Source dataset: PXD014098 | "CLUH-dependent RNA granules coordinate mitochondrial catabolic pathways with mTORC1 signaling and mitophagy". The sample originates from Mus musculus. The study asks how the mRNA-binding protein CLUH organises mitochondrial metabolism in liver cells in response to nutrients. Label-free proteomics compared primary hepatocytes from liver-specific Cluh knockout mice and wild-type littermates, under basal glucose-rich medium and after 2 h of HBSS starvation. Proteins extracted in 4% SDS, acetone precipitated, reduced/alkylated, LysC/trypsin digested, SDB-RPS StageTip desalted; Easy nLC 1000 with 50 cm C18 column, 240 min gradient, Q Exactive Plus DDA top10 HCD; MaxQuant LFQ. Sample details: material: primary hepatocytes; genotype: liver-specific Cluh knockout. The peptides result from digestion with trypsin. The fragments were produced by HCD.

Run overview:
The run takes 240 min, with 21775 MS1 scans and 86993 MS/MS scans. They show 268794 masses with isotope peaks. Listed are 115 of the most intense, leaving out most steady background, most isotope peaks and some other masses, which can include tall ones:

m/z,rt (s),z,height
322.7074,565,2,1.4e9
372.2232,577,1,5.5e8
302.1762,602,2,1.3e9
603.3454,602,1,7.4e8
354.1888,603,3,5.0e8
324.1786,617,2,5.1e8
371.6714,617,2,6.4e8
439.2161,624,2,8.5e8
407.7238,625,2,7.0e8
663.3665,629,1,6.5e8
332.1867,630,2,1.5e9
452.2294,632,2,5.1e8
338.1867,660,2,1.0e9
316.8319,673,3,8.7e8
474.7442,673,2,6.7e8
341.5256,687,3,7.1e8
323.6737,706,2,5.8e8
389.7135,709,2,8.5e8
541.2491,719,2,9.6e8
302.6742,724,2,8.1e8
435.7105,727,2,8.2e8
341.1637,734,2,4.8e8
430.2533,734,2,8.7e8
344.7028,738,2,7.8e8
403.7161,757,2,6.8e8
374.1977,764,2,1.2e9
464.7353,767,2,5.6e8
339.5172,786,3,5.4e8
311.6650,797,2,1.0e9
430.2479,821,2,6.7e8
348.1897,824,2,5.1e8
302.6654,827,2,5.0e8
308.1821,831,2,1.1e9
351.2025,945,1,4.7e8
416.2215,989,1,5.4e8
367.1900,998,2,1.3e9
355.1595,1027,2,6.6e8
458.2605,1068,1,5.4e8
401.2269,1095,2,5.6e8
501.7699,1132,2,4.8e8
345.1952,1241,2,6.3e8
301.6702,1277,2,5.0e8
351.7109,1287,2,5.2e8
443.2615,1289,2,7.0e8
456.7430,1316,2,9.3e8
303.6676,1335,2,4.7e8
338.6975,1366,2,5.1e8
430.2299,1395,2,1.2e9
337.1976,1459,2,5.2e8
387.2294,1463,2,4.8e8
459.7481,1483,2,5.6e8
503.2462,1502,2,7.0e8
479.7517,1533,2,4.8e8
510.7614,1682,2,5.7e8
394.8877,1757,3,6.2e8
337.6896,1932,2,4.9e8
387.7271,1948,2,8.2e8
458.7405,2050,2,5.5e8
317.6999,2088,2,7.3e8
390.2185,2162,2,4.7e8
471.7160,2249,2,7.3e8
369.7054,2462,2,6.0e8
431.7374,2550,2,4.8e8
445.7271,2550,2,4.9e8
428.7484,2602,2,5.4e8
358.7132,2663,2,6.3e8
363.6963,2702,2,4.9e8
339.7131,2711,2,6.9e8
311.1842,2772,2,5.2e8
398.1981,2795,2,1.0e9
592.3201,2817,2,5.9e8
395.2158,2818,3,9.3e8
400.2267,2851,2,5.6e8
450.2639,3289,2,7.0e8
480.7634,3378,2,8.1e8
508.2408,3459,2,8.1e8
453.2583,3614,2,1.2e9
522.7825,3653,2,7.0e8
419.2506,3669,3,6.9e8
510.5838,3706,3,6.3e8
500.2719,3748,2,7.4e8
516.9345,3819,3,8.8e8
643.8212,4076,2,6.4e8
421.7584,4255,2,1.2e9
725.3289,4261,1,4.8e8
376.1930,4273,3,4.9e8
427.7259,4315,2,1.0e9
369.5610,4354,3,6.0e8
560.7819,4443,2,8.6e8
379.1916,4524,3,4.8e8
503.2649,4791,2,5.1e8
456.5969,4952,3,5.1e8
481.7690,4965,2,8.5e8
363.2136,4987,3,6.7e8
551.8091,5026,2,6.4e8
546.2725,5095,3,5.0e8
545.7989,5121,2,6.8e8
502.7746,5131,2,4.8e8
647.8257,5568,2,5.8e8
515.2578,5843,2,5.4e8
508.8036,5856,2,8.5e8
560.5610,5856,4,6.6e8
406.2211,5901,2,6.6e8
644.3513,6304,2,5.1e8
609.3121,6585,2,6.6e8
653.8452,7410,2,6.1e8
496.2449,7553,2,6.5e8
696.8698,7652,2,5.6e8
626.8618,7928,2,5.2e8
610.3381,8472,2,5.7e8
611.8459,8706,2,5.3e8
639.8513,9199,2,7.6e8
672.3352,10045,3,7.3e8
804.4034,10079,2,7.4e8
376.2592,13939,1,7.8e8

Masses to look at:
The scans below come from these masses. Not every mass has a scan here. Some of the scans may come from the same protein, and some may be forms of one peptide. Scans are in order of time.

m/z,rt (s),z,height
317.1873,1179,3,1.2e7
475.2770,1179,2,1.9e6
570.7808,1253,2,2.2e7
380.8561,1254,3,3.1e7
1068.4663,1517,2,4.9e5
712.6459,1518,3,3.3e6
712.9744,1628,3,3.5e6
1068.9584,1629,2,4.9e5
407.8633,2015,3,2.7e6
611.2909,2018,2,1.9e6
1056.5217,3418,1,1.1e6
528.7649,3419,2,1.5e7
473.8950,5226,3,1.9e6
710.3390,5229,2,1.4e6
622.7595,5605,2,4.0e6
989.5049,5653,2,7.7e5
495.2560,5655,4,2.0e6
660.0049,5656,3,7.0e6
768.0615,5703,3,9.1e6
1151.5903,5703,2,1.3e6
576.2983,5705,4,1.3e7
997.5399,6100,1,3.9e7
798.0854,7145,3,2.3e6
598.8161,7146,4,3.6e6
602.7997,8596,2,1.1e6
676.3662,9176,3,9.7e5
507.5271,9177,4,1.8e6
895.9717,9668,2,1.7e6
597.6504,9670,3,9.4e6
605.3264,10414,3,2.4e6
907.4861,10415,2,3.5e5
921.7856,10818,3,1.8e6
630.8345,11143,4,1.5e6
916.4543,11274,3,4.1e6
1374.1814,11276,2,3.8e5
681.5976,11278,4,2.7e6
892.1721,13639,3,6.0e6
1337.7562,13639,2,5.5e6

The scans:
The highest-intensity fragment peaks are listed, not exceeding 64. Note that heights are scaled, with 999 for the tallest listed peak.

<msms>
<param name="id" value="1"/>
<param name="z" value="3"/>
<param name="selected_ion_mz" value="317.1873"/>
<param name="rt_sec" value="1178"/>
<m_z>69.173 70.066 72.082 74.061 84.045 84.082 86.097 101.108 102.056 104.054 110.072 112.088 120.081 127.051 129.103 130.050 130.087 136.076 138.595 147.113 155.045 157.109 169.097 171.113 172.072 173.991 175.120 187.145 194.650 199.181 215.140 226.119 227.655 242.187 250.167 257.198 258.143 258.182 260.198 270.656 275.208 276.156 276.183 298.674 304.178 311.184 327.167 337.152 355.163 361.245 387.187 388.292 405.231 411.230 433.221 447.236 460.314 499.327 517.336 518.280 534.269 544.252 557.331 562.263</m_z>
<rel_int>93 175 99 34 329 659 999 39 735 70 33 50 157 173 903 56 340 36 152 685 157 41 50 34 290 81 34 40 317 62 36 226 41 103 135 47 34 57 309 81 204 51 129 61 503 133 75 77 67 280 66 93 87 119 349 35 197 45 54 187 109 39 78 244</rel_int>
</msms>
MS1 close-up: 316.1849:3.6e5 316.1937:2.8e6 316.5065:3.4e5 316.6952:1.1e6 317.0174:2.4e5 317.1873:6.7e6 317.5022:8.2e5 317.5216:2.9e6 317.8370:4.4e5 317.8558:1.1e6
Fragment ions: y1 +K at 147.113; y1^2+ at 74.061; y2 +K at 275.208; y3 +L at 388.292; y3^2+ at 194.650; y4 +E at 517.336; b2 +RF at 304.178; b3 +E at 433.221; b4 +E at 562.263; y1-H2O at 129.103; y1-NH3 at 130.087; y2-H2O at 257.198; y2-NH3 at 258.182; y4-H2O at 499.327; y4-H2O^2+ at 250.167; b4-H2O at 544.252; a2 at 276.183; a4 at 534.269; p-H2O^3+ at 311.184; internal LK at 242.187; Imm-E-H2O at 84.045; Imm-K-NH3 at 84.082; Imm-L/I at 86.097; Imm-K at 101.108; Imm-E at 102.056; Imm-R-NH3 at 112.088; Imm-F at 120.081
Sequence: RFEELKK - secure
From: 2-oxoadipate dehydrogenase complex component E1 (Dhtkd1, A2ATU0) (or a close relative)

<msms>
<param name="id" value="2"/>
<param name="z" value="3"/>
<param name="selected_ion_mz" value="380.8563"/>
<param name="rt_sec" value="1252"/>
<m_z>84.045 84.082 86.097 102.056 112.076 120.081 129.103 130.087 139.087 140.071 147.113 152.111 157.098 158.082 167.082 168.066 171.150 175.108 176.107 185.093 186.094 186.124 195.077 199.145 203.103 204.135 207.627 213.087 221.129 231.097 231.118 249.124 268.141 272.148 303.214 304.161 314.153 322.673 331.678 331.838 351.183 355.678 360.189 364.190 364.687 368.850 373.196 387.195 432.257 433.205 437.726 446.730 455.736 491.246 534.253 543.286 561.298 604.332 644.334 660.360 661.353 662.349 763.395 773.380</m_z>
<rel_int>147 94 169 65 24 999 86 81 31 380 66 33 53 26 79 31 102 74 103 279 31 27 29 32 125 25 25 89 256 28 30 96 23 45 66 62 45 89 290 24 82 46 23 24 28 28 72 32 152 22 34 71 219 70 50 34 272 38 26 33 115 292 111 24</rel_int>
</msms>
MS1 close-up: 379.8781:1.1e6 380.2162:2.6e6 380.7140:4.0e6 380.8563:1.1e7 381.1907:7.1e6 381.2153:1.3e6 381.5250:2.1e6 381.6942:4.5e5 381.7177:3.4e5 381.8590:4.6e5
Fragment ions: y1 +K at 147.113; y2 +R at 303.214; y2^2+ at 152.111; y3 +E at 432.257; y4 +E at 561.298; y5 +T at 662.349; y5^2+ at 331.678; y6 +T at 763.395; y7^2+ +F at 455.736; y7^3+ at 304.161; b2 +ET at 231.097; y1-H2O at 129.103; y1-NH3 at 130.087; y3-H2O^2+ at 207.627; y4-H2O at 543.286; y4-H2O^2+ at 272.148; y5-H2O at 644.334; y5-H2O^2+ at 322.673; y6-H2O^2+ at 373.196; y7-H2O^2+ at 446.730; b2-H2O at 213.087; a1 at 102.056; a2 at 203.103; internal TF-CO at 221.129; internal TF at 249.124; Imm-E-H2O at 84.045; Imm-K-NH3 at 84.082; Imm-F at 120.081
Sequence: ETFTTEERK - secure
From: 2-oxoadipate dehydrogenase complex component E1 (Dhtkd1, A2ATU0)

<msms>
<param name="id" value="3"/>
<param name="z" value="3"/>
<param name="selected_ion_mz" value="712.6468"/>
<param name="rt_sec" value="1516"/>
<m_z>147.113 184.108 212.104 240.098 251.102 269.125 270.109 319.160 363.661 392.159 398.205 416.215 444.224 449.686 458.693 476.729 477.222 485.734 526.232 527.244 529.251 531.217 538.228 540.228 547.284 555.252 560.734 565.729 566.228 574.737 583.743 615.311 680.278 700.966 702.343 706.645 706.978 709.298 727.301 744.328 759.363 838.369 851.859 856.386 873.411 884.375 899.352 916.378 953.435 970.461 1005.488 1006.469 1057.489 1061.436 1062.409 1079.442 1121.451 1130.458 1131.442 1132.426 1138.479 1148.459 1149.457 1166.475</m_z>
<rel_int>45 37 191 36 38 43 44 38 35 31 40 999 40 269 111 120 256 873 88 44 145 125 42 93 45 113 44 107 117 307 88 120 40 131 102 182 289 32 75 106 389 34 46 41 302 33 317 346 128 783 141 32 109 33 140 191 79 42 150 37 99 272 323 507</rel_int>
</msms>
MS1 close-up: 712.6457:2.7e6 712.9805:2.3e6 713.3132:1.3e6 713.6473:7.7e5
Fragment ions: y1 +K at 147.113; y3 +GD at 319.160; y4 +P at 416.215; y6 +AQ at 615.311; y7 +S at 702.343; y8 +G at 759.363; y9 +N at 873.411; y10 +P at 970.461; y10^2+ at 485.734; y11 +S at 1057.489; y11^2+ at 529.251; b6 at 744.328; b8 +GD at 916.378; b8^2+ at 458.693; b9 +Y at 1079.442; b9^2+ at 540.228; b10 +S at 1166.475; b10^2+ at 583.743; y4-H2O at 398.205; y5-NH3 at 527.244; y9-NH3 at 856.386; y10-NH3 at 953.435; y10-H2O^2+ at 476.729; y10-NH3^2+ at 477.222; b2-NH3 at 240.098; b6-NH3 at 727.301; b6-H2O^2+ at 363.661; b8-NH3 at 899.352; b8-H2O^2+ at 449.686; b9-H2O at 1061.436; b9-NH3 at 1062.409; b9-H2O^2+ at 531.217; b10-H2O at 1148.459; b10-NH3 at 1149.457; b10-H2O^2+ at 574.737; b12-H2O^2+ at 680.278; b16-H2O^2+ at 851.859; a10 at 1138.479; p-H2O^3+ at 706.645; p-NH3^3+ at 706.978; internal PN-CO at 184.108; internal PN at 212.104; internal YS at 251.102; internal PNG at 269.125; internal PGD at 270.109; internal PNGSAQ at 555.252
Sequence: QQSREDGDYSPNGSAQPGDK - secure
From: 2-oxoadipate dehydrogenase complex component E1 (Dhtkd1, A2ATU0)

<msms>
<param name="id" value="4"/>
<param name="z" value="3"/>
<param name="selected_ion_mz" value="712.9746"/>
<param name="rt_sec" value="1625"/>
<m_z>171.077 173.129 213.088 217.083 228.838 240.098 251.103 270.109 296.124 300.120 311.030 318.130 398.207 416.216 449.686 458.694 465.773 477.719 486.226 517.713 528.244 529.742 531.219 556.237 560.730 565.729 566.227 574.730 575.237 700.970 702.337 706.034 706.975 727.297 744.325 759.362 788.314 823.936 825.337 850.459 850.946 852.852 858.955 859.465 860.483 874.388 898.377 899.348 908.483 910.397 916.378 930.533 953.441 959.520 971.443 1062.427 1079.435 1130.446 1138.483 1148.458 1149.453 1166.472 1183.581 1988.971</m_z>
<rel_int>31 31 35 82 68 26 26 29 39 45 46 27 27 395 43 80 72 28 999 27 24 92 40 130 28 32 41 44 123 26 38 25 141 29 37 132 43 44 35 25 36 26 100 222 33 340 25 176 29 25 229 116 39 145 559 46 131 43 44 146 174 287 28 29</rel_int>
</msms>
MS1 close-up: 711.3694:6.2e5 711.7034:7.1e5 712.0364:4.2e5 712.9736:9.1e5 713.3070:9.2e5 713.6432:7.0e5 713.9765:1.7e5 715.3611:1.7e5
Relative to scan 3, this peptide measures about 0.98 Da heavier. The peaks in common include that scan's b6, b8, b8^2+, b9, b10, y4, y7 and y8. Moved by the same mass, divided by the ion's charge: that scan's y9 to 874.388, y10 to 971.443, y10^2+ to 486.226, y11^2+ to 529.742.
Fragment ions: y4 at 416.216; y7 +SAQ at 702.337; y8 +G at 759.362; y9 +N(+0.98) at 874.388; y10 +P at 971.443; y10^2+ at 486.226; y11^2+ +S at 529.742; b6 at 744.325; b8 +GD at 916.378; b8^2+ at 458.694; b9 +Y at 1079.435; b10 +S at 1166.472; y4-H2O at 398.207; y10-H2O at 953.441; y10-NH3^2+ at 477.719; b2-NH3 at 240.098; b6-NH3 at 727.297; b8-H2O at 898.377; b8-NH3 at 899.348; b8-H2O^2+ at 449.686; b9-NH3 at 1062.427; b9-H2O^2+ at 531.219; b10-H2O at 1148.458; b10-NH3 at 1149.453; b10-H2O^2+ at 574.730; b15-H2O^2+ at 788.314; b16-NH3^2+ at 852.852; a10 at 1138.483; p-H2O^3+ at 706.975; internal PN(+0.98) at 213.088; internal YS at 251.103; internal PN(+0.98)G at 270.109; internal SPN(+0.98) at 300.120; internal PN(+0.98)GSAQ at 556.237
Sequence: QQSREDGDYSPN(+0.98)GSAQPGDK - probable
From: 2-oxoadipate dehydrogenase complex component E1 (Dhtkd1, A2ATU0)

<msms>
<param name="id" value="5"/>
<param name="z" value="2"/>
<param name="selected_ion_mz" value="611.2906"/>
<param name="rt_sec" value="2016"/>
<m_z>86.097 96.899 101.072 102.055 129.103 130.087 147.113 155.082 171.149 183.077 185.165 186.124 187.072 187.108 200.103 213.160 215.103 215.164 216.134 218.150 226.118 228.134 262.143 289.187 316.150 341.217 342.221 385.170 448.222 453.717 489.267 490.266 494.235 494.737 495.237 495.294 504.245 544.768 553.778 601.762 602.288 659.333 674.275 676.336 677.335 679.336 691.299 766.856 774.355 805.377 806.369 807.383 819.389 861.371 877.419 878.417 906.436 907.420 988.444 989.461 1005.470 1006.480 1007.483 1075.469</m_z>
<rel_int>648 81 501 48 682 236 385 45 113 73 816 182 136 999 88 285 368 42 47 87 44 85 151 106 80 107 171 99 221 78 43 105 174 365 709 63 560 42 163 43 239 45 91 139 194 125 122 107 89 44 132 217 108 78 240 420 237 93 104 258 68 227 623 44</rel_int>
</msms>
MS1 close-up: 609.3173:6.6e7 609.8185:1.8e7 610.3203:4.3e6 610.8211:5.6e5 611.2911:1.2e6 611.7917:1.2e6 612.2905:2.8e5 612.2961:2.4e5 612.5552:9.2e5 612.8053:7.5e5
Fragment ions: y1 +K at 147.113; y2 +D at 262.143; y3 +W at 448.222; y5 +QD at 691.299; y6 +K at 819.389; y7 +S at 906.436; y7^2+ at 453.717; y8 +T at 1007.483; y8^2+ at 504.245; y9^2+ +V at 553.778; b2 +DV at 215.103; b3 +T at 316.150; b6 +SKQ at 659.333; b7 +D at 774.355; b9 +WD at 1075.469; y1-H2O at 129.103; y1-NH3 at 130.087; y5-NH3 at 674.275; y8-H2O at 989.461; y8-H2O^2+ at 495.237; y9-H2O^2+ at 544.768; b4-H2O at 385.170; a2 at 187.108; p-H2O^2+ at 602.288; internal SK at 216.134; Imm-Q at 101.072
Sequence: DVTSKQDWDK - secure
From: Squalene synthase (Fdft1, P53798)

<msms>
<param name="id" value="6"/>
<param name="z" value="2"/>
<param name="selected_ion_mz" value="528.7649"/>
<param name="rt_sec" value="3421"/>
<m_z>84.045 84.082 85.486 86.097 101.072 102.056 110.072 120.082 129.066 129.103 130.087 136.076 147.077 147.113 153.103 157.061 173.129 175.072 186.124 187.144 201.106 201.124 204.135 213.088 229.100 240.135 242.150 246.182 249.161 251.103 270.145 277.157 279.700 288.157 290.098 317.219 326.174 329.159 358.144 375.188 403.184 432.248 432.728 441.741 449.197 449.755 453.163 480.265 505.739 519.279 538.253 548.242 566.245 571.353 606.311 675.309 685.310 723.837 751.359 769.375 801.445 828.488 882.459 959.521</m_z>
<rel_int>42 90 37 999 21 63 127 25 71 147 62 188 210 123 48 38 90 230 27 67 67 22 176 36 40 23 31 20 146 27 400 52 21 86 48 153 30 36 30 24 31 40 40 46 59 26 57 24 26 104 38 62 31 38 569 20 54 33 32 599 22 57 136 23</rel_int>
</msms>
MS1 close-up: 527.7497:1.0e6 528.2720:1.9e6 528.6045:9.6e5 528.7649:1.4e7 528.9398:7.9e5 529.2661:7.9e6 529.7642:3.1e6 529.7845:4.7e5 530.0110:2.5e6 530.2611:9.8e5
Fragment ions: y1 +K at 147.113; y2 +G at 204.135; y3 +I at 317.219; y4 +D at 432.248; y5 +S at 519.279; y6 +S at 606.311; y7 +Y at 769.375; y8 +L at 882.459; b2 +SS at 175.072; b3 +L at 288.157; b5 +YS at 538.253; y1-H2O at 129.103; y1-NH3 at 130.087; y2-H2O at 186.124; y7-H2O at 751.359; y8-H2O^2+ at 432.728; b2-H2O at 157.061; b3-H2O at 270.145; a2 at 147.077; internal SL-CO at 173.129; internal SL at 201.124; internal LY-CO at 249.161; internal YS at 251.103; internal LY at 277.157; internal SSD at 290.098; internal SSDI at 403.184; internal YSSD at 453.163; Imm-K-NH3 at 84.082; Imm-L/I at 86.097; Imm-Y at 136.076
Sequence: SSLYSSDIGK - secure
From: 2-oxoadipate dehydrogenase complex component E1 (Dhtkd1, A2ATU0)

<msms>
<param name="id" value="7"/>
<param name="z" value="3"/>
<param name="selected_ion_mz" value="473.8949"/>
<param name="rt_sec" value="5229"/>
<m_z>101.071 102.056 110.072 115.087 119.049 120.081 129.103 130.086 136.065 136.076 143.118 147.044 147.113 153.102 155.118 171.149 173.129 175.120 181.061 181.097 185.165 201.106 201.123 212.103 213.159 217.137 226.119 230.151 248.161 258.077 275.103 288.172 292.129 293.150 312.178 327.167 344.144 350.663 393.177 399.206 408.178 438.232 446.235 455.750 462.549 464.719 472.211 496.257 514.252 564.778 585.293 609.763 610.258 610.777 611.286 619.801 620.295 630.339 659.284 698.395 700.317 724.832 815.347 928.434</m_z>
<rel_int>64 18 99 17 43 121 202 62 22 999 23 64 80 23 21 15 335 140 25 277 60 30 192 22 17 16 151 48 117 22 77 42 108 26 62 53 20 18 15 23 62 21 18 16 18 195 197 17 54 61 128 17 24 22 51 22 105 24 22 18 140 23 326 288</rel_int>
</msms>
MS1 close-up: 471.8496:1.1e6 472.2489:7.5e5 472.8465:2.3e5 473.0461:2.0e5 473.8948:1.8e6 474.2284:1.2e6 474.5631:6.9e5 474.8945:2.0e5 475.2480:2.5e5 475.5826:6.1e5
Fragment ions: y1 +R at 175.120; y2 +H at 312.178; y3 +C(+57.02) at 472.211; y4 +I at 585.293; y4^2+ at 293.150; y5 +D at 700.317; y5^2+ at 350.663; y6 +D at 815.347; y6^2+ at 408.178; y7 +I at 928.434; y7^2+ at 464.719; y8^2+ +V at 514.252; y9^2+ +T at 564.778; b2 +YQ at 292.129; b3 +T at 393.177; y10-H2O^2+ at 619.801; y10-NH3^2+ at 620.295; b2-NH3 at 275.103; internal TV-CO at 173.129; internal VI-CO at 185.165; internal TV at 201.123; internal VI at 213.159; internal IDD at 344.144; Imm-Q at 101.071; Imm-H at 110.072; Imm-Y at 136.076
Sequence: YQTVIDDIC(+57.02)HR - secure
From: Squalene synthase (Fdft1, P53798)

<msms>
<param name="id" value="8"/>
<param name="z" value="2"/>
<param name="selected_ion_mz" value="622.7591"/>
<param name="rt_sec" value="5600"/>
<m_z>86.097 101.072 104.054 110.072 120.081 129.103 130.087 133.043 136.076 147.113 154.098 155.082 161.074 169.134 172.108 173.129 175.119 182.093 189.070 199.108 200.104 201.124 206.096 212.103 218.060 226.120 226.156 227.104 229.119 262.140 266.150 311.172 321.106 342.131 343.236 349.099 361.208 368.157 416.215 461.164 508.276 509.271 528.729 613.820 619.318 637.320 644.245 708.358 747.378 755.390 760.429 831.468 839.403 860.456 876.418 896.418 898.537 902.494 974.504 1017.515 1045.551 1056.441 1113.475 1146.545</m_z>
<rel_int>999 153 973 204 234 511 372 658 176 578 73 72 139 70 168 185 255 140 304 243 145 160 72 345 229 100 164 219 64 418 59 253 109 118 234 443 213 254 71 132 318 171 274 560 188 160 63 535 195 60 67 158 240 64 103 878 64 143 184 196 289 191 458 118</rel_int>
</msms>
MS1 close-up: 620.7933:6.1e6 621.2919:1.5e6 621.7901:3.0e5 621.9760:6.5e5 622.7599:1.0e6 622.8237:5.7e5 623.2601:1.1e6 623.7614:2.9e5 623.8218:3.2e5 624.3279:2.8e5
Fragment ions: y1 +K at 147.113; y2 +D at 262.140; y3 +V at 361.208; y4 +F at 508.276; y5 +E at 637.320; y6 +A at 708.358; y7 +M at 839.403; y8 +G at 896.418; y9 +C(+57.02) at 1056.441; y9^2+ at 528.729; y10 +G at 1113.475; b2 +MG at 189.070; b3 +C(+57.02) at 349.099; y1-H2O at 129.103; y1-NH3 at 130.087; a2 at 161.074; a3 at 321.106; internal GC(+57.02) at 218.060; Imm-M at 104.054; Imm-F at 120.081; Imm-C(cam) at 133.043
Sequence: MGC(+57.02)GMAEFVDK - secure
From: Squalene synthase (Fdft1, P53798)

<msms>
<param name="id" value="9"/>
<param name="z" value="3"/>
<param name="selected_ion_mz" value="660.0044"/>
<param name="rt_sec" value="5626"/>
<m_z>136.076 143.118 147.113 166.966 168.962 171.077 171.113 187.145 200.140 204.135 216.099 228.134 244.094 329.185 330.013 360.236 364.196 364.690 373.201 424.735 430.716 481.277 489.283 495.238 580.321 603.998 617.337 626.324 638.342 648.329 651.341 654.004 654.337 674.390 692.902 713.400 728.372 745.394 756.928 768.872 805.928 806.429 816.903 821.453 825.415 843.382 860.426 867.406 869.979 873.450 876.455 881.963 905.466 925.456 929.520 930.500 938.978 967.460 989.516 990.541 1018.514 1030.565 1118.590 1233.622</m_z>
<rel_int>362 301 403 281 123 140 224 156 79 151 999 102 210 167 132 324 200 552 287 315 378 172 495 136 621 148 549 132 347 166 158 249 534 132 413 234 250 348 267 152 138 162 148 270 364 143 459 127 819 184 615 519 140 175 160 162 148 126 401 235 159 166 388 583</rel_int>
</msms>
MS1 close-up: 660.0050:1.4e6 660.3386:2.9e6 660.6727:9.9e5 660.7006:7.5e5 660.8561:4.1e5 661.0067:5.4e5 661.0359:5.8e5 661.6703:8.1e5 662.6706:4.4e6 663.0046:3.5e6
Fragment ions: y1 +K at 147.113; y3 +GR at 360.236; y4 +E at 489.283; y5 +Q at 617.337; y6 +Q at 745.394; y6^2+ at 373.201; y7 +D at 860.426; y7^2+ at 430.716; y8^2+ +E at 495.238; y12^2+ at 768.872; y13^2+ +I at 825.415; y14^2+ +I at 881.963; y15^2+ +N at 938.978; y15^3+ at 626.324; b2 +TN at 216.099; b3 +I at 329.185; b6 +IRD at 713.400; b7 +Y at 876.455; b9 +LE at 1118.590; b10 +D at 1233.622; y6-NH3 at 728.372; y6-H2O^2+ at 364.196; y6-NH3^2+ at 364.690; y7-NH3 at 843.382; y13-NH3^2+ at 816.903; y14-NH3^2+ at 873.450; p-H2O^3+ at 654.004; p-NH3^3+ at 654.337; internal NI-CO at 200.140; internal NI at 228.134; internal DQ at 244.094; Imm-Y at 136.076
Sequence: TNIIRDYLEDQQEGRK - secure
From: Squalene synthase (Fdft1, P53798)

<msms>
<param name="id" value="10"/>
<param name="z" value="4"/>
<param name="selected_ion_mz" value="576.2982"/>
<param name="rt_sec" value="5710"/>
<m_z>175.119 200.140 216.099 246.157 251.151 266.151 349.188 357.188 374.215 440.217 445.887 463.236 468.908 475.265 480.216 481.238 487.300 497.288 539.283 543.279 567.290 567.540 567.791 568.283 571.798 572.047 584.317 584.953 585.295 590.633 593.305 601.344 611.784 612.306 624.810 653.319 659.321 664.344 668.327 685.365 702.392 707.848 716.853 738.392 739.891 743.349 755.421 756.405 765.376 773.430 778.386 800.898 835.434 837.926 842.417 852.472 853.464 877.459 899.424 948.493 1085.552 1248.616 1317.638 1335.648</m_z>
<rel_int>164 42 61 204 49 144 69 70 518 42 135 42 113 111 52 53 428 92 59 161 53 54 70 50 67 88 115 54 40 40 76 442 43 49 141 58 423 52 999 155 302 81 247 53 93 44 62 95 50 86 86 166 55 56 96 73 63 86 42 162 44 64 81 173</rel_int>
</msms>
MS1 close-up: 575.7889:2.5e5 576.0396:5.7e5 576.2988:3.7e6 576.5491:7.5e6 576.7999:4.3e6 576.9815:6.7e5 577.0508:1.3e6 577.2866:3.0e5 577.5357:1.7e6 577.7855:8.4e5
Fragment ions: y1 +R at 175.119; y2 +A at 246.157; y3 +Q at 374.215; y4 +L at 487.300; y5 +N at 601.344; y6 +T at 702.392; y7 +A at 773.430; b4 at 480.216; b5 +L at 593.305; b6 +A at 664.344; b7 +N at 778.386; b8 +V at 877.459; b9 +A at 948.493; b10 +H at 1085.552; b10^2+ at 543.279; b11 +Y at 1248.616; b11^2+ at 624.810; b12 +S at 1335.648; b12^2+ at 668.327; b12^3+ at 445.887; b13^2+ +P at 716.853; b14^2+ +P at 765.376; b15^2+ +A at 800.898; y3-NH3 at 357.188; y5-NH3 at 584.317; y6-NH3 at 685.365; y7-H2O at 755.421; y7-NH3 at 756.405; y8-H2O at 852.472; y9-H2O^2+ at 475.265; b12-H2O at 1317.638; b12-H2O^2+ at 659.321; b13-H2O^2+ at 707.848; b16-H2O^2+ at 842.417; a2 at 200.140; p-H2O^4+ at 571.798; p-NH3^4+ at 572.047; internal TN at 216.099; internal HL at 251.151; internal PPA at 266.151; internal PPATN at 481.238
Sequence: LNDHLANVAHYSPPATNLQAR - secure
From: 2-oxoadipate dehydrogenase complex component E1 (Dhtkd1, A2ATU0)

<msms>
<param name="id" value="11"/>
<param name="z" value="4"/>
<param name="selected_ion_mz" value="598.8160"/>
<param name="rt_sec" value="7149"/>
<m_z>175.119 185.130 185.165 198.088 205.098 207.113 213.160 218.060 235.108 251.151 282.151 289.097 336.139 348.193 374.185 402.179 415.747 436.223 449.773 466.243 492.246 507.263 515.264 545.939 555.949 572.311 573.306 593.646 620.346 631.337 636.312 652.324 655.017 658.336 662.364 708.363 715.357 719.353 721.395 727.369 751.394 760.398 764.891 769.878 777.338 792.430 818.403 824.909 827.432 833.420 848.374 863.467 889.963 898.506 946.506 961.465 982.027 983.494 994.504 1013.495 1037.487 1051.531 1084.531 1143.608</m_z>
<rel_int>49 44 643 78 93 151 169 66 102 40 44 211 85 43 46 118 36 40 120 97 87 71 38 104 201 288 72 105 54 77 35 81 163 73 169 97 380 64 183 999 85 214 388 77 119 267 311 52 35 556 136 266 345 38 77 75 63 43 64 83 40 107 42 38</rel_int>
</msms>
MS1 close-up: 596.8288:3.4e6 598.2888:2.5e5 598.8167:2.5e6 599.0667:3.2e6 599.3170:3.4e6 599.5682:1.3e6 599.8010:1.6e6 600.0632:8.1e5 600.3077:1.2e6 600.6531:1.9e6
Fragment ions: y1 +R at 175.119; y7^2+ at 415.747; y10 +SPE at 1143.608; y10^2+ at 572.311; y12^2+ +GD at 658.336; y13^2+ +N at 715.357; y14^2+ +V at 764.891; y15^2+ +H at 833.420; y15^3+ at 555.949; y16^2+ +I at 889.963; y16^3+ at 593.646; y17^2+ +I at 946.506; y17^3+ at 631.337; y18^2+ +A at 982.027; y18^3+ at 655.017; y19^3+ +C(+57.02) at 708.363; y20^3+ +G at 727.369; y21^3+ +V at 760.398; b2 +LV at 213.160; y15-NH3^2+ at 824.909; a2 at 185.165; internal AI at 185.130; internal GC(+57.02) at 218.060; internal IH at 251.151; internal GC(+57.02)A at 289.097; internal GC(+57.02)AI at 402.179
Sequence: LVGC(+57.02)AIIHVNGDSPEEVVRATR - secure
From: 2-oxoadipate dehydrogenase complex component E1 (Dhtkd1, A2ATU0)

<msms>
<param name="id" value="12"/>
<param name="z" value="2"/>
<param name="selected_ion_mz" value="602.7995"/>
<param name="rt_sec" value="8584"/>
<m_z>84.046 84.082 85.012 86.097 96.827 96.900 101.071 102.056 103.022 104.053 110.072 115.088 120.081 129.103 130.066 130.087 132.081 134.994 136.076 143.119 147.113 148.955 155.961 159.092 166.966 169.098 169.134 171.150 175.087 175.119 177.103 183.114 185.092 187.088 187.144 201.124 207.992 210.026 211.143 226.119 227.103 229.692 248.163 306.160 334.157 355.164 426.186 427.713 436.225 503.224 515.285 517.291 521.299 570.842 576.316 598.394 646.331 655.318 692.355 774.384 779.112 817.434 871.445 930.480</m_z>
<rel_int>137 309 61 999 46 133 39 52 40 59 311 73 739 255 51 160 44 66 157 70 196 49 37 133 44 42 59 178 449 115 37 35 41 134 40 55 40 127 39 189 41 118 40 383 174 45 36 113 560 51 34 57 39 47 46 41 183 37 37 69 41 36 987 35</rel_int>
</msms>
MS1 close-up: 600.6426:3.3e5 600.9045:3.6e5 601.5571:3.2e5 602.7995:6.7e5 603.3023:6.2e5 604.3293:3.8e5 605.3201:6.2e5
Fragment ions: y1 +R at 175.119; y4 +VWG at 517.291; y5 +E at 646.331; y6 +Q at 774.384; y7 +P at 871.445; y7^2+ at 436.225; b2 +FW at 334.157; y7-NH3^2+ at 427.713; a2 at 306.160; internal PQE at 355.164; Imm-E-H2O at 84.046; Imm-Q at 101.071; Imm-E at 102.056; Imm-F at 120.081; Imm-W at 159.092
Sequence: FWPQEVWGR - secure
From: Squalene synthase (Fdft1, P53798)

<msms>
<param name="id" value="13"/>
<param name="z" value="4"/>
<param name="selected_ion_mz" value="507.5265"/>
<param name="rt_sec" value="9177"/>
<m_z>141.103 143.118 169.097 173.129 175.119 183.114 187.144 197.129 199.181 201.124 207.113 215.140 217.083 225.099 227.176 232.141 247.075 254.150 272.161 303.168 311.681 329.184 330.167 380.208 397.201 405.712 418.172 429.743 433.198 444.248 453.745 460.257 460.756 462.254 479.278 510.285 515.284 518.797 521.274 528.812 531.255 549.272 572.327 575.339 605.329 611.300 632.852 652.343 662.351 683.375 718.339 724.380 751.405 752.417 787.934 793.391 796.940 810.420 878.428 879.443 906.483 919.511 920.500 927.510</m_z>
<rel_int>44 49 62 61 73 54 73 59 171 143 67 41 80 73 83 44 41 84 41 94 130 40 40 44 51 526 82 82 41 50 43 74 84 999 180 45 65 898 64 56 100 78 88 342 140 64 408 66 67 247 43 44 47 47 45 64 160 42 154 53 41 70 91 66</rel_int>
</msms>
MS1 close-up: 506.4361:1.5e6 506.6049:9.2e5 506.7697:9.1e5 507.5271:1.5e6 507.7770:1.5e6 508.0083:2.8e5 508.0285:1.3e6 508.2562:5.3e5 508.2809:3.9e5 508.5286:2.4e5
Fragment ions: y1 +R at 175.119; y2 +G at 232.141; y5^2+ +PHR at 311.681; y7 +GM at 810.420; y7^2+ at 405.712; y8^2+ +I at 462.254; y9^2+ +I at 518.797; y10^2+ +I at 575.339; y11^2+ +D at 632.852; y12^2+ +T at 683.375; y15^2+ +GGI at 796.940; b2 +LS at 201.124; b3 +A at 272.161; b6 +YGG at 549.272; b7 +I at 662.351; b9 +TD at 878.428; y5-NH3 at 605.329; y5-NH3^2+ at 303.168; y7-NH3 at 793.391; y7-NH3^2+ at 397.201; y8-NH3^2+ at 453.745; y9-NH3^2+ at 510.285; y15-H2O^2+ at 787.934; b2-H2O at 183.114; b3-H2O at 254.150; b6-H2O at 531.255; a2 at 173.129; a6 at 521.274; internal IT-CO at 187.144; internal IT-H2O at 197.129; internal II-CO at 199.181; internal IT at 215.140; internal TD at 217.083; internal II at 227.176; internal GGIT at 329.184; internal ITD at 330.167
Sequence: LSAYGGITDIIIGMPHRGR - secure
From: 2-oxoadipate dehydrogenase complex component E1 (Dhtkd1, A2ATU0)

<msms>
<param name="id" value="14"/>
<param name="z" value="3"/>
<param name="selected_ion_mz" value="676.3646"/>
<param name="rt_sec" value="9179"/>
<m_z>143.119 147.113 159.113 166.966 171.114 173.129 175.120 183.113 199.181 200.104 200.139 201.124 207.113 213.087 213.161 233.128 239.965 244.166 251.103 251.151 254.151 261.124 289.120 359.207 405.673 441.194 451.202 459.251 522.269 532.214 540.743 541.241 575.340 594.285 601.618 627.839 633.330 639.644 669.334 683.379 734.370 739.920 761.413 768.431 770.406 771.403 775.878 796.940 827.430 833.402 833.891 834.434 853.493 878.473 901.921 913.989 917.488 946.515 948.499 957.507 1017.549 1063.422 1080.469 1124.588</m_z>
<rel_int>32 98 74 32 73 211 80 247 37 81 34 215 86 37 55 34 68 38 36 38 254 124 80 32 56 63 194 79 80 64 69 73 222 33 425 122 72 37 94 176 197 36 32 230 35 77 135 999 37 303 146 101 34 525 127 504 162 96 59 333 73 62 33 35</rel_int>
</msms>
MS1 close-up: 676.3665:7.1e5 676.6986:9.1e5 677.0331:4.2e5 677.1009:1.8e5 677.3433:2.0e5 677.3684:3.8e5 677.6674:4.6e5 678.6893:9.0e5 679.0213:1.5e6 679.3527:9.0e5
Same neutral mass as scan 13, at another charge and at about the same time. The peaks in common include that scan's b2, y1, y10^2+, y12^2+ and y15^2+.
Fragment ions: y1 +R at 175.120; y10^2+ at 575.340; y12^2+ +TD at 683.379; y13^2+ +I at 739.920; y14^2+ +G at 768.431; y15^2+ +G at 796.940; y16^2+ +Y at 878.473; y17^2+ +A at 913.989; y18^2+ +S at 957.507; b2 +LS at 201.124; y18-H2O^2+ at 948.499; b2-H2O at 183.113; b3-H2O at 254.151; a2 at 173.129; a3 at 244.166; internal GI-CO at 143.119; internal GI at 171.114
Sequence: LSAYGGITDIIIGMPHRGR - secure
From: 2-oxoadipate dehydrogenase complex component E1 (Dhtkd1, A2ATU0)

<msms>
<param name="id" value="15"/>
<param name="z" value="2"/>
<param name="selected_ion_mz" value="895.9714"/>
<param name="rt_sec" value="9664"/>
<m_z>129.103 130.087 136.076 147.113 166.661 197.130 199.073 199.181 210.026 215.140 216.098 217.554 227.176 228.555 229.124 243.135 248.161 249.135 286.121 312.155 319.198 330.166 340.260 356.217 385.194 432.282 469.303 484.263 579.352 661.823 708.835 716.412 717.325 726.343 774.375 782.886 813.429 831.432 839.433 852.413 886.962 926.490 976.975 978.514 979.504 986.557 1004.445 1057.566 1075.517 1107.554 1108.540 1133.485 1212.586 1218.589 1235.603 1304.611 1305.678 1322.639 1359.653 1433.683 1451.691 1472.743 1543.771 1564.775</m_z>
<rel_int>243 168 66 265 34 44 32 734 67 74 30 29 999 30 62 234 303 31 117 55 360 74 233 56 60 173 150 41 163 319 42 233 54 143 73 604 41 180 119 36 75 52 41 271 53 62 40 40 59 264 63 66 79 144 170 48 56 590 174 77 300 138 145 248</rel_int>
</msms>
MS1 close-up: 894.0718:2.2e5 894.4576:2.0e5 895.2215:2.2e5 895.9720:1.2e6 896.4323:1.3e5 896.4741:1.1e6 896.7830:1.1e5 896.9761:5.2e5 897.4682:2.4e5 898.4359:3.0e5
Fragment ions: y1 +K at 147.113; y2 +T at 248.161; y3 +A at 319.198; y4 +L at 432.282; y5 +F at 579.352; y6 +H at 716.412; y7 +D at 831.432; y8 +F at 978.514; y9 +E at 1107.554; y10 +Q at 1235.603; y11 +S at 1322.639; y11^2+ at 661.823; y12 +E at 1451.691; y12^2+ at 726.343; y13 +L at 1564.775; y13^2+ at 782.886; y14^2+ +L at 839.433; b2 +LL at 227.176; b3 +L at 340.260; b4 +E at 469.303; b7 +SQE at 813.429; b9 +FD at 1075.517; b10 +H at 1212.586; b11 +F at 1359.653; b12 +L at 1472.743; b13 +A at 1543.771; y1-H2O at 129.103; y1-NH3 at 130.087; y10-NH3 at 1218.589; y11-H2O at 1304.611; y12-H2O at 1433.683; y13-NH3^2+ at 774.375; a2 at 199.181; p-H2O^2+ at 886.962; internal LE-CO at 215.140; internal SQ at 216.098; internal LE at 243.135; internal LES-H2O at 312.155; internal LES at 330.166; internal LLE at 356.217
Sequence: LLLESQEFDHFLATK - secure
From: 2-oxoadipate dehydrogenase complex component E1 (Dhtkd1, A2ATU0)

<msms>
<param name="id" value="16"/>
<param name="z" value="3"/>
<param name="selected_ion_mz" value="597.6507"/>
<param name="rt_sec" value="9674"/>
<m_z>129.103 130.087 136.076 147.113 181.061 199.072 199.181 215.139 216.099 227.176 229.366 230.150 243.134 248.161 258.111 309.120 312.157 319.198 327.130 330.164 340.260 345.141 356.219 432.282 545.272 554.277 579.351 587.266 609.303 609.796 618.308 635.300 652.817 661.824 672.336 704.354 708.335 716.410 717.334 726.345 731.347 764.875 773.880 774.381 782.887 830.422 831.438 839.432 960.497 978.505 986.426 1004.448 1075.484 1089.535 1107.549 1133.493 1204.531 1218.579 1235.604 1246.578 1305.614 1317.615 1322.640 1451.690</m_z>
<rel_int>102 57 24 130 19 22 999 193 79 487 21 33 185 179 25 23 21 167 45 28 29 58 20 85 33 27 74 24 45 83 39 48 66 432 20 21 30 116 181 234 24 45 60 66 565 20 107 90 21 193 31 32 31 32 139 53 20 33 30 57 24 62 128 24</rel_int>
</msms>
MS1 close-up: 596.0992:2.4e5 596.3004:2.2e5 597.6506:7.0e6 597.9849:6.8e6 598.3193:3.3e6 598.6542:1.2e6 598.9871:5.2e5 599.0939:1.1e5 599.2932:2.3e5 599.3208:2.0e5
The same neutral mass as scan 15, at another charge and at about the same time. Shared peaks include that scan's y9, y10, y11, y11^2+, y12, y12^2+, y13^2+ and y14^2+.
Fragment ions: y1 +K at 147.113; y2 +T at 248.161; y3 +A at 319.198; y4 +L at 432.282; y5 +F at 579.351; y6 +H at 716.410; y7 +D at 831.438; y8 +F at 978.505; y9 +E at 1107.549; y9^2+ at 554.277; y10 +Q at 1235.604; y10^2+ at 618.308; y11 +S at 1322.640; y11^2+ at 661.824; y12 +E at 1451.690; y12^2+ at 726.345; y13^2+ +L at 782.887; y14^2+ +L at 839.432; b2 +LL at 227.176; b3 +L at 340.260; b8 at 960.497; y1-H2O at 129.103; y1-NH3 at 130.087; y2-H2O at 230.150; y9-H2O at 1089.535; y9-H2O^2+ at 545.272; y10-NH3 at 1218.579; y10-H2O^2+ at 609.303; y10-NH3^2+ at 609.796; y11-NH3 at 1305.614; y11-H2O^2+ at 652.817; y12-H2O^2+ at 717.334; y13-H2O^2+ at 773.880; y13-NH3^2+ at 774.381; y14-H2O^2+ at 830.422; a2 at 199.181; internal LE-CO at 215.139; internal SQ at 216.099; internal LE at 243.134; internal QE at 258.111; internal LES-H2O at 312.157; internal ESQ-H2O at 327.130; internal LES at 330.164; internal ESQ at 345.141; internal LLE at 356.219
Sequence: LLLESQEFDHFLATK - secure
From: 2-oxoadipate dehydrogenase complex component E1 (Dhtkd1, A2ATU0)

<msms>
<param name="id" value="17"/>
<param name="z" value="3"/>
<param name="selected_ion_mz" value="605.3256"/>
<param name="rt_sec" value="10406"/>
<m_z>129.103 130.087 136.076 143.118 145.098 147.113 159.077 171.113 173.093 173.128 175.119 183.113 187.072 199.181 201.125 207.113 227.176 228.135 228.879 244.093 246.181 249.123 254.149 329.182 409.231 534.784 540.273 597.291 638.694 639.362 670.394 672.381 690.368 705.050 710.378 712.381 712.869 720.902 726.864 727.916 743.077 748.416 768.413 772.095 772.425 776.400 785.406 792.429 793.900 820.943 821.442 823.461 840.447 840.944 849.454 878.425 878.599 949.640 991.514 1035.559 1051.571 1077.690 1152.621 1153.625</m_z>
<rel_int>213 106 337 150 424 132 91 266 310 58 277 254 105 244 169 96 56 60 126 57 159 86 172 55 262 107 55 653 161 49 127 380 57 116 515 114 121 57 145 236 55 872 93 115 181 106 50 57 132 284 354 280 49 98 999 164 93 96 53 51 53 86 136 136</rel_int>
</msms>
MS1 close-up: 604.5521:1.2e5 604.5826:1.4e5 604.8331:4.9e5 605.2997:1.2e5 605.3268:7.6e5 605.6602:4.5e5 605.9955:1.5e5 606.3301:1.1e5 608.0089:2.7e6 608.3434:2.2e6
Against scan 13, this peptide measures about 213.12 Da lighter. Recurring here: that scan's b2, b9 and y1. Moved by the same mass: scan 13's y7 to 597.291 (y5 here).
Fragment ions: y1 +R at 175.119; y3 +PH at 409.231; y4 +M at 540.273; y5 +G at 597.291; y6 +I at 710.378; y7 +I at 823.461; y9 +DI at 1051.571; y10 +T at 1152.621; b2 +LS at 201.125; b9 at 878.425; b10 +I at 991.514; b2-H2O at 183.113; b3-H2O at 254.149; a2 at 173.128; internal GGI at 228.135; internal GGIT at 329.182; Imm-Y at 136.076; y10 M+1 at 1153.625
Sequence: LSAYGGITDIIIGMPHR - secure
From: 2-oxoadipate dehydrogenase complex component E1 (Dhtkd1, A2ATU0)

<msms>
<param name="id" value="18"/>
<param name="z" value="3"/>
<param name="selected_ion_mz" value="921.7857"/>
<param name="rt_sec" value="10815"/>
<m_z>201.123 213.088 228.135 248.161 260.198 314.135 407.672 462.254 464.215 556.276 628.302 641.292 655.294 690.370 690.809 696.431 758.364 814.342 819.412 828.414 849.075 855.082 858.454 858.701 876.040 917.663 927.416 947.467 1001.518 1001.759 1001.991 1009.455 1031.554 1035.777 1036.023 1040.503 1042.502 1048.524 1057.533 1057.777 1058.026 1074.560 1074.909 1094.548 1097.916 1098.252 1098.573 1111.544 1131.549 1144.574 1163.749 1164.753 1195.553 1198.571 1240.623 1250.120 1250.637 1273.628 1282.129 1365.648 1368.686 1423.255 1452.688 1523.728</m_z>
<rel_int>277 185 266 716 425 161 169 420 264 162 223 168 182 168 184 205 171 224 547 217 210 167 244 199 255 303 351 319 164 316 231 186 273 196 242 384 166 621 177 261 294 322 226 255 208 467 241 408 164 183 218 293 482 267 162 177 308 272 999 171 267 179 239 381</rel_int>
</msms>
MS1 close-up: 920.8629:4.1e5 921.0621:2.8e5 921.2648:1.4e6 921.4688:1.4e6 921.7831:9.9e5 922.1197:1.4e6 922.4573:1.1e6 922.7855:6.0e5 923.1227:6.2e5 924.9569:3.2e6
Fragment ions: y2 +IK at 260.198; y4 +SD at 462.254; y6 +EV at 690.370; y7 +E at 819.412; y8 +Q at 947.467; y9 +T at 1048.524; y10 +M(+15.99) at 1195.553; y12 +GL at 1365.648; y13 +S at 1452.688; y14 +A at 1523.728; y23^2+ at 1282.129; y23^3+ at 855.082; b2 +SI at 201.123; b11 at 1240.623; y10-CH4SO at 1131.549; y23-CH4SO^2+ at 1250.120; internal PDT at 314.135
Sequence: SIPDTYAEHLIASGLM(+15.99)TQEEVSDIK - probable
From: 2-oxoadipate dehydrogenase complex component E1 (Dhtkd1, A2ATU0)

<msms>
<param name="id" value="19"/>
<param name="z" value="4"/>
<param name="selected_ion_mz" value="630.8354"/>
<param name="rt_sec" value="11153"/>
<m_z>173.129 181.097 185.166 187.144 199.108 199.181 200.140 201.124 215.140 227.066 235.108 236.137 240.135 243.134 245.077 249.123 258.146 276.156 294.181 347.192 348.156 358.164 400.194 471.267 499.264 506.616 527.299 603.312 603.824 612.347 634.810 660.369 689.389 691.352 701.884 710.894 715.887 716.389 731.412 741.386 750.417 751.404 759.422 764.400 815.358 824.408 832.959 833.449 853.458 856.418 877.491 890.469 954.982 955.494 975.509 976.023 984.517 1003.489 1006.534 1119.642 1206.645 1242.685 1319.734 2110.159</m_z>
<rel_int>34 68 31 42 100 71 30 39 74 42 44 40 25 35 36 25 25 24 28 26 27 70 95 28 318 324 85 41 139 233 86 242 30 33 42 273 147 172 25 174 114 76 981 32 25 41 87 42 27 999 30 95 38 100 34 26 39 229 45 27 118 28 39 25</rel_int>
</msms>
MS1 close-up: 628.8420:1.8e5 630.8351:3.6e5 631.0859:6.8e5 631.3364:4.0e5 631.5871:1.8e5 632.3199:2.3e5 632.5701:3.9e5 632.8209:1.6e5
Fragment ions: y2 +EK at 276.156; y3 +A at 347.192; y7 at 877.491; y8 +E at 1006.534; y10 +SL at 1206.645; y10^2+ at 603.824; y11 +I at 1319.734; y11^2+ at 660.369; y12^2+ +T at 710.894; y13^2+ +P at 759.422; y13^3+ at 506.616; y14^2+ +F at 832.959; y15^2+ +D at 890.469; y16^2+ +E at 954.982; b3 +DRQ at 400.194; b4 +V at 499.264; b5 +L at 612.347; b6 +E at 741.386; b7 +D at 856.418; b8 +F at 1003.489; y2-H2O at 258.146; y12-H2O^2+ at 701.884; y13-H2O^2+ at 750.417; a4 at 471.267; internal IS-CO at 173.129; internal PT-H2O at 181.097; internal TI-CO at 187.144; internal PT at 199.108; internal IS at 201.124; internal TI at 215.140; internal ED-H2O at 227.066; internal LE at 243.134; internal ED at 245.077; internal LED at 358.164
Sequence: DRQVLEDFPTISLEFRNLAEK - secure
From: Squalene synthase (Fdft1, P53798)

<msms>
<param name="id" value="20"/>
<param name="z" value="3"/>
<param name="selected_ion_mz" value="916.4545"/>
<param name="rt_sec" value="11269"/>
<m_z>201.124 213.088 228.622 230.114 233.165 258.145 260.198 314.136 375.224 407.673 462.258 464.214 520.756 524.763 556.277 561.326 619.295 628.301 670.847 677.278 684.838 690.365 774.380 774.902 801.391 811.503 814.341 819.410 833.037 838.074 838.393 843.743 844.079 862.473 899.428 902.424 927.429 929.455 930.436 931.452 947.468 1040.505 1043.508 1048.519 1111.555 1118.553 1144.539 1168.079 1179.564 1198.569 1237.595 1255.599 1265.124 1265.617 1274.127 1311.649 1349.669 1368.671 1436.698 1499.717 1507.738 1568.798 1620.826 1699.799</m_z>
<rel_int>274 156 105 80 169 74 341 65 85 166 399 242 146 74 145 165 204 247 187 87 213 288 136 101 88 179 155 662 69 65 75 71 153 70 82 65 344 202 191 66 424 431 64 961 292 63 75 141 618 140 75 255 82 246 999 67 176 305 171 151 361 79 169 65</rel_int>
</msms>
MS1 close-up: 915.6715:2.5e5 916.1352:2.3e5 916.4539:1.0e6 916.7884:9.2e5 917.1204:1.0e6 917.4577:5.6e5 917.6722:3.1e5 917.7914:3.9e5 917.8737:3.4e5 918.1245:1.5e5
Relative to scan 18, this peptide measures about 15.99 Da lighter. Recurring here: scan 18's b2, y2, y4, y6, y7, y8 and y9. Shifted by that mass, divided by the ion's charge: scan 18's y10 to 1179.564, y12 to 1349.669, y13 to 1436.698, y14 to 1507.738, y23^2+ to 1274.127.
Fragment ions: y2 +IK at 260.198; y3 +D at 375.224; y4 +S at 462.258; y5 +V at 561.326; y6 +E at 690.365; y7 +E at 819.410; y8 +Q at 947.468; y9 +T at 1048.519; y9^2+ at 524.763; y10 +M at 1179.564; y12 +GL at 1349.669; y13 +S at 1436.698; y14 +A at 1507.738; y15 +I at 1620.826; y21^2+ at 1168.079; y23^2+ +PD at 1274.127; b2 +SI at 201.124; b12 at 1311.649; b15 +SGL at 1568.798; y7-H2O at 801.391; y8-H2O at 929.455; y8-NH3 at 930.436; y23-H2O^2+ at 1265.124; y23-NH3^2+ at 1265.617; internal PD at 213.088; internal TQ at 230.114; internal SGL at 258.145; internal PDT at 314.136; internal PDTYAE at 677.278
Sequence: SIPDTYAEHLIASGLMTQEEVSDIK - secure
From: 2-oxoadipate dehydrogenase complex component E1 (Dhtkd1, A2ATU0)

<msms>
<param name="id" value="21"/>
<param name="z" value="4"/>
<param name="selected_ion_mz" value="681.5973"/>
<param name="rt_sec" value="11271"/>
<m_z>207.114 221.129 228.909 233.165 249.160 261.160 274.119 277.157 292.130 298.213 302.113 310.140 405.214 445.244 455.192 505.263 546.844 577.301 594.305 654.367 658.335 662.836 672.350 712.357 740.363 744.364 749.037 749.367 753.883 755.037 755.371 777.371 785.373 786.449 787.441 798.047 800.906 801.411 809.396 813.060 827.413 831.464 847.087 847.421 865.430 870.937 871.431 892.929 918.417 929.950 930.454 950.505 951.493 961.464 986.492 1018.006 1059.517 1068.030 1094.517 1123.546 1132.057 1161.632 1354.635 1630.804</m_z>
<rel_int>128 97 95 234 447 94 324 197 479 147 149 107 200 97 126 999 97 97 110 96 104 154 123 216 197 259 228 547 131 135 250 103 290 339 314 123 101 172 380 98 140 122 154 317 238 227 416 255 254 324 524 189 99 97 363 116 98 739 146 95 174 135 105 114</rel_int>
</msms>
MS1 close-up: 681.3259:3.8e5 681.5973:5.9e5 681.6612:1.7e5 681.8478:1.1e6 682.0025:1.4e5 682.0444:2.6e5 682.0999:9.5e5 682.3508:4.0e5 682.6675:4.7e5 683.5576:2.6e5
Fragment ions: y5 at 505.263; y9 at 918.417; y11^2+ +RI at 594.305; y12^2+ +H at 662.836; y13^2+ +Y at 744.364; y14^2+ +I at 800.906; y15^2+ +E at 865.430; y16^2+ +E at 929.950; y17^2+ +I at 986.492; y18^2+ +Y at 1068.030; y18^3+ at 712.357; y19^2+ +Q at 1132.057; y19^3+ at 755.037; y20^3+ +Y at 809.396; y21^3+ +I at 847.087; b3 +AII at 298.213; y18-NH3^2+ at 1059.517; internal IYQ at 405.214; internal YQY at 455.192; y19^3+ M+1 at 755.371; y14^2+ M+1 at 801.411; y21^3+ M+1 at 847.421; y16^2+ M+1 at 930.454
Sequence: AIIYQYIEEIYHRIPNSDPSSSK - secure
From: Squalene synthase (Fdft1, P53798)

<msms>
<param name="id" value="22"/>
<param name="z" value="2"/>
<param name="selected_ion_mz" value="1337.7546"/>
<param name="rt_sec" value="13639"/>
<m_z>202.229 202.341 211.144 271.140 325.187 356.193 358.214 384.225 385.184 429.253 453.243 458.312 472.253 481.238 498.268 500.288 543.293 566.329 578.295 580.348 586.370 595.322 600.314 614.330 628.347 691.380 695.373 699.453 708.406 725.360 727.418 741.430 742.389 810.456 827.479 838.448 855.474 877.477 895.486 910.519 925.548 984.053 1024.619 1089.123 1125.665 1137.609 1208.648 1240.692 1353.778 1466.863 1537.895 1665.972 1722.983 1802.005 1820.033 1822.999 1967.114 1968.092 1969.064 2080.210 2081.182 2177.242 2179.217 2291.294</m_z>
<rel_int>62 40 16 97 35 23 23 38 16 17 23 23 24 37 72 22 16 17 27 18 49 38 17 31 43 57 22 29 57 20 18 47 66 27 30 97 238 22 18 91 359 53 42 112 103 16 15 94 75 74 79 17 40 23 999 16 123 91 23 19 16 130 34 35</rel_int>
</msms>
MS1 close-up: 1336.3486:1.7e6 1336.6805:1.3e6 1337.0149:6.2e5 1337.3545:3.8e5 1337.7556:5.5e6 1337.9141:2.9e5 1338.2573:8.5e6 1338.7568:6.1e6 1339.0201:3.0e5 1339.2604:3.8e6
Fragment ions: y4 at 458.312; y5 +Q at 586.370; y6 +I at 699.453; y8 +PE at 925.548; y9 +V at 1024.619; y10 +T at 1125.665; y11 +D at 1240.692; y12 +L at 1353.778; y13 +L at 1466.863; y14 +A at 1537.895; y15 +Q at 1665.972; y16 +G at 1722.983; y17 +P at 1820.033; y17^2+ at 910.519; y18 +F at 1967.114; y18^2+ at 984.053; y20 +PL at 2177.242; y20^2+ at 1089.123; y21 +N at 2291.294; b3 +AAQ at 271.140; b4 +I at 384.225; b5 +N at 498.268; b6 +P at 595.322; b7 +L at 708.406; b8 +F at 855.474; b11 +PGQ at 1137.609; b12 +A at 1208.648; b5-NH3 at 481.238; b6-NH3 at 578.295; b7-NH3 at 691.380; b8-NH3 at 838.448; a8 at 827.479; internal PL at 211.144; internal INP at 325.187; internal QIN at 356.193; internal PLF at 358.214; internal QINP at 453.243; internal PGQALL at 580.348
Sequence: AAQINPLFPGQALLDTVPEIQALVR - secure
From: 2-oxoadipate dehydrogenase complex component E1 (Dhtkd1, A2ATU0)

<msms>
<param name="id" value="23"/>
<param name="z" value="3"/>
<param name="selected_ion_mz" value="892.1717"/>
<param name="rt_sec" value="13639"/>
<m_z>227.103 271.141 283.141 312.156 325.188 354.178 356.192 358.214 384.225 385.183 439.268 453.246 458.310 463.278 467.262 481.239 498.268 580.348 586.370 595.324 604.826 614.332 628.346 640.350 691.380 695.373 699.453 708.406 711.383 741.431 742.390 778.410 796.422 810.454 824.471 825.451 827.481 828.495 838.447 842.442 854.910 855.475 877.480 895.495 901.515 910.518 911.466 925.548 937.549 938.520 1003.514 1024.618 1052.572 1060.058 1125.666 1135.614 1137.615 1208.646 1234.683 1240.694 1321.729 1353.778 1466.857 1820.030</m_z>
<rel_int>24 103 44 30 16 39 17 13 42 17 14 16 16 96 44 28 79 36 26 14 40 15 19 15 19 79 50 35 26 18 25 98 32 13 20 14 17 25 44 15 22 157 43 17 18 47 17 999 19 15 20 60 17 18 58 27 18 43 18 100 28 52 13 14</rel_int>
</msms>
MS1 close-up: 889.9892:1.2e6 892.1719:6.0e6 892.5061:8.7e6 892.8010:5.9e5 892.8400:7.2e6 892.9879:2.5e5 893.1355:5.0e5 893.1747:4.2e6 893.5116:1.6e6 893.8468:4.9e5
The same neutral mass as scan 22, in a different charge state and at about the same time. Shared peaks include scan 22's y8, y9, y10, y11, y12, y13, y17 and y17^2+.
Fragment ions: y4 at 458.310; y5 +Q at 586.370; y6 +I at 699.453; y7 +E at 828.495; y8 +P at 925.548; y8^2+ at 463.278; y9 +V at 1024.618; y10 +T at 1125.666; y11 +D at 1240.694; y12 +L at 1353.778; y13 +L at 1466.857; y17 at 1820.030; y17^2+ at 910.518; b3 +AAQ at 271.141; b4 +I at 384.225; b5 +N at 498.268; b6 +P at 595.324; b7 +L at 708.406; b8 +F at 855.475; b11 +PGQ at 1137.615; b12 +A at 1208.646; b13 +L at 1321.729; y15-H2O^2+ at 824.471; y17-H2O^2+ at 901.515; b5-NH3 at 481.239; b7-NH3 at 691.380; b8-NH3 at 838.447; a8 at 827.481; internal PE at 227.103; internal PGQ at 283.141; internal INP at 325.188; internal PGQA at 354.178; internal QIN at 356.192; internal PLF at 358.214; internal QINP at 453.246; internal PGQAL at 467.262; internal PGQALL at 580.348; internal PLFPGQ at 640.350
Sequence: AAQINPLFPGQALLDTVPEIQALVR - secure
From: 2-oxoadipate dehydrogenase complex component E1 (Dhtkd1, A2ATU0)

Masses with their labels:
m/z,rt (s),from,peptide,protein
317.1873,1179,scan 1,RFEELKK,Dhtkd1 (or a close relative)
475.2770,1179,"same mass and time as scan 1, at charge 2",RFEELKK,Dhtkd1 (or a close relative)
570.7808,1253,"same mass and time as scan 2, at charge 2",ETFTTEERK,Dhtkd1
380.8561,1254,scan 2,ETFTTEERK,Dhtkd1
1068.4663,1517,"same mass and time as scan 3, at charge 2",QQSREDGDYSPNGSAQPGDK,Dhtkd1
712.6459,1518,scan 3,QQSREDGDYSPNGSAQPGDK,Dhtkd1
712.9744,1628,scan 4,QQSREDGDYSPN(+0.98)GSAQPGDK,Dhtkd1
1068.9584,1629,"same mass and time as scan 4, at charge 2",QQSREDGDYSPN(+0.98)GSAQPGDK,Dhtkd1
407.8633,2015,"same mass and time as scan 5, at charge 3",DVTSKQDWDK,Fdft1
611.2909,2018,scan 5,DVTSKQDWDK,Fdft1
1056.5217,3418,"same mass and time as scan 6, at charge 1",SSLYSSDIGK,Dhtkd1
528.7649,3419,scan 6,SSLYSSDIGK,Dhtkd1
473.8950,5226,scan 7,YQTVIDDIC(+57.02)HR,Fdft1
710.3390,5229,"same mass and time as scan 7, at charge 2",YQTVIDDIC(+57.02)HR,Fdft1
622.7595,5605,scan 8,MGC(+57.02)GMAEFVDK,Fdft1
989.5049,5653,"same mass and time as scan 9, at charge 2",TNIIRDYLEDQQEGRK,Fdft1
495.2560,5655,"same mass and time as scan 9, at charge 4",TNIIRDYLEDQQEGRK,Fdft1
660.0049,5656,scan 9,TNIIRDYLEDQQEGRK,Fdft1
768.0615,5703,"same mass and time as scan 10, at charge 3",LNDHLANVAHYSPPATNLQAR,Dhtkd1
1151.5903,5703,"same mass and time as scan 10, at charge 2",LNDHLANVAHYSPPATNLQAR,Dhtkd1
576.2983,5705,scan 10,LNDHLANVAHYSPPATNLQAR,Dhtkd1
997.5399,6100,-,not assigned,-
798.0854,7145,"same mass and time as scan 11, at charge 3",LVGC(+57.02)AIIHVNGDSPEEVVRATR,Dhtkd1
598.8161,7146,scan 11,LVGC(+57.02)AIIHVNGDSPEEVVRATR,Dhtkd1
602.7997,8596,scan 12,FWPQEVWGR,Fdft1
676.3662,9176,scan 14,LSAYGGITDIIIGMPHRGR,Dhtkd1
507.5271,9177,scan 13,LSAYGGITDIIIGMPHRGR,Dhtkd1
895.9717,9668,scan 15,LLLESQEFDHFLATK,Dhtkd1
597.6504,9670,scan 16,LLLESQEFDHFLATK,Dhtkd1
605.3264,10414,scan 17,LSAYGGITDIIIGMPHR,Dhtkd1
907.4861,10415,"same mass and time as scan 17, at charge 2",LSAYGGITDIIIGMPHR,Dhtkd1
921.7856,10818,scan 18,SIPDTYAEHLIASGLM(+15.99)TQEEVSDIK,Dhtkd1
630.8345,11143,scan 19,DRQVLEDFPTISLEFRNLAEK,Fdft1
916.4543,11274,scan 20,SIPDTYAEHLIASGLMTQEEVSDIK,Dhtkd1
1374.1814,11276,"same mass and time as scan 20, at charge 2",SIPDTYAEHLIASGLMTQEEVSDIK,Dhtkd1
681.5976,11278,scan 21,AIIYQYIEEIYHRIPNSDPSSSK,Fdft1
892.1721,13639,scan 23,AAQINPLFPGQALLDTVPEIQALVR,Dhtkd1
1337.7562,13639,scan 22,AAQINPLFPGQALLDTVPEIQALVR,Dhtkd1

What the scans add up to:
- Scans 1, 2, 3, 4, 6, 10, 11, 13, 14, 15, 16, 17, 18, 20, 22 and 23: 11 peptides of 2-oxoadipate dehydrogenase complex component E1 (Dhtkd1, A2ATU0). These scans cover residues 71-95, 150-165, 170-184, 209-227, 306-325, 380-411, 458-482 and 489-509 of its 921 residues. 1 of the peptides could also come from a close relative.
- Scans 5, 7, 8, 9, 12, 19 and 21: 7 peptides of Squalene synthase (Fdft1, P53798). These scans cover residues 118-170, 214-238 and 336-358 of its 416 residues.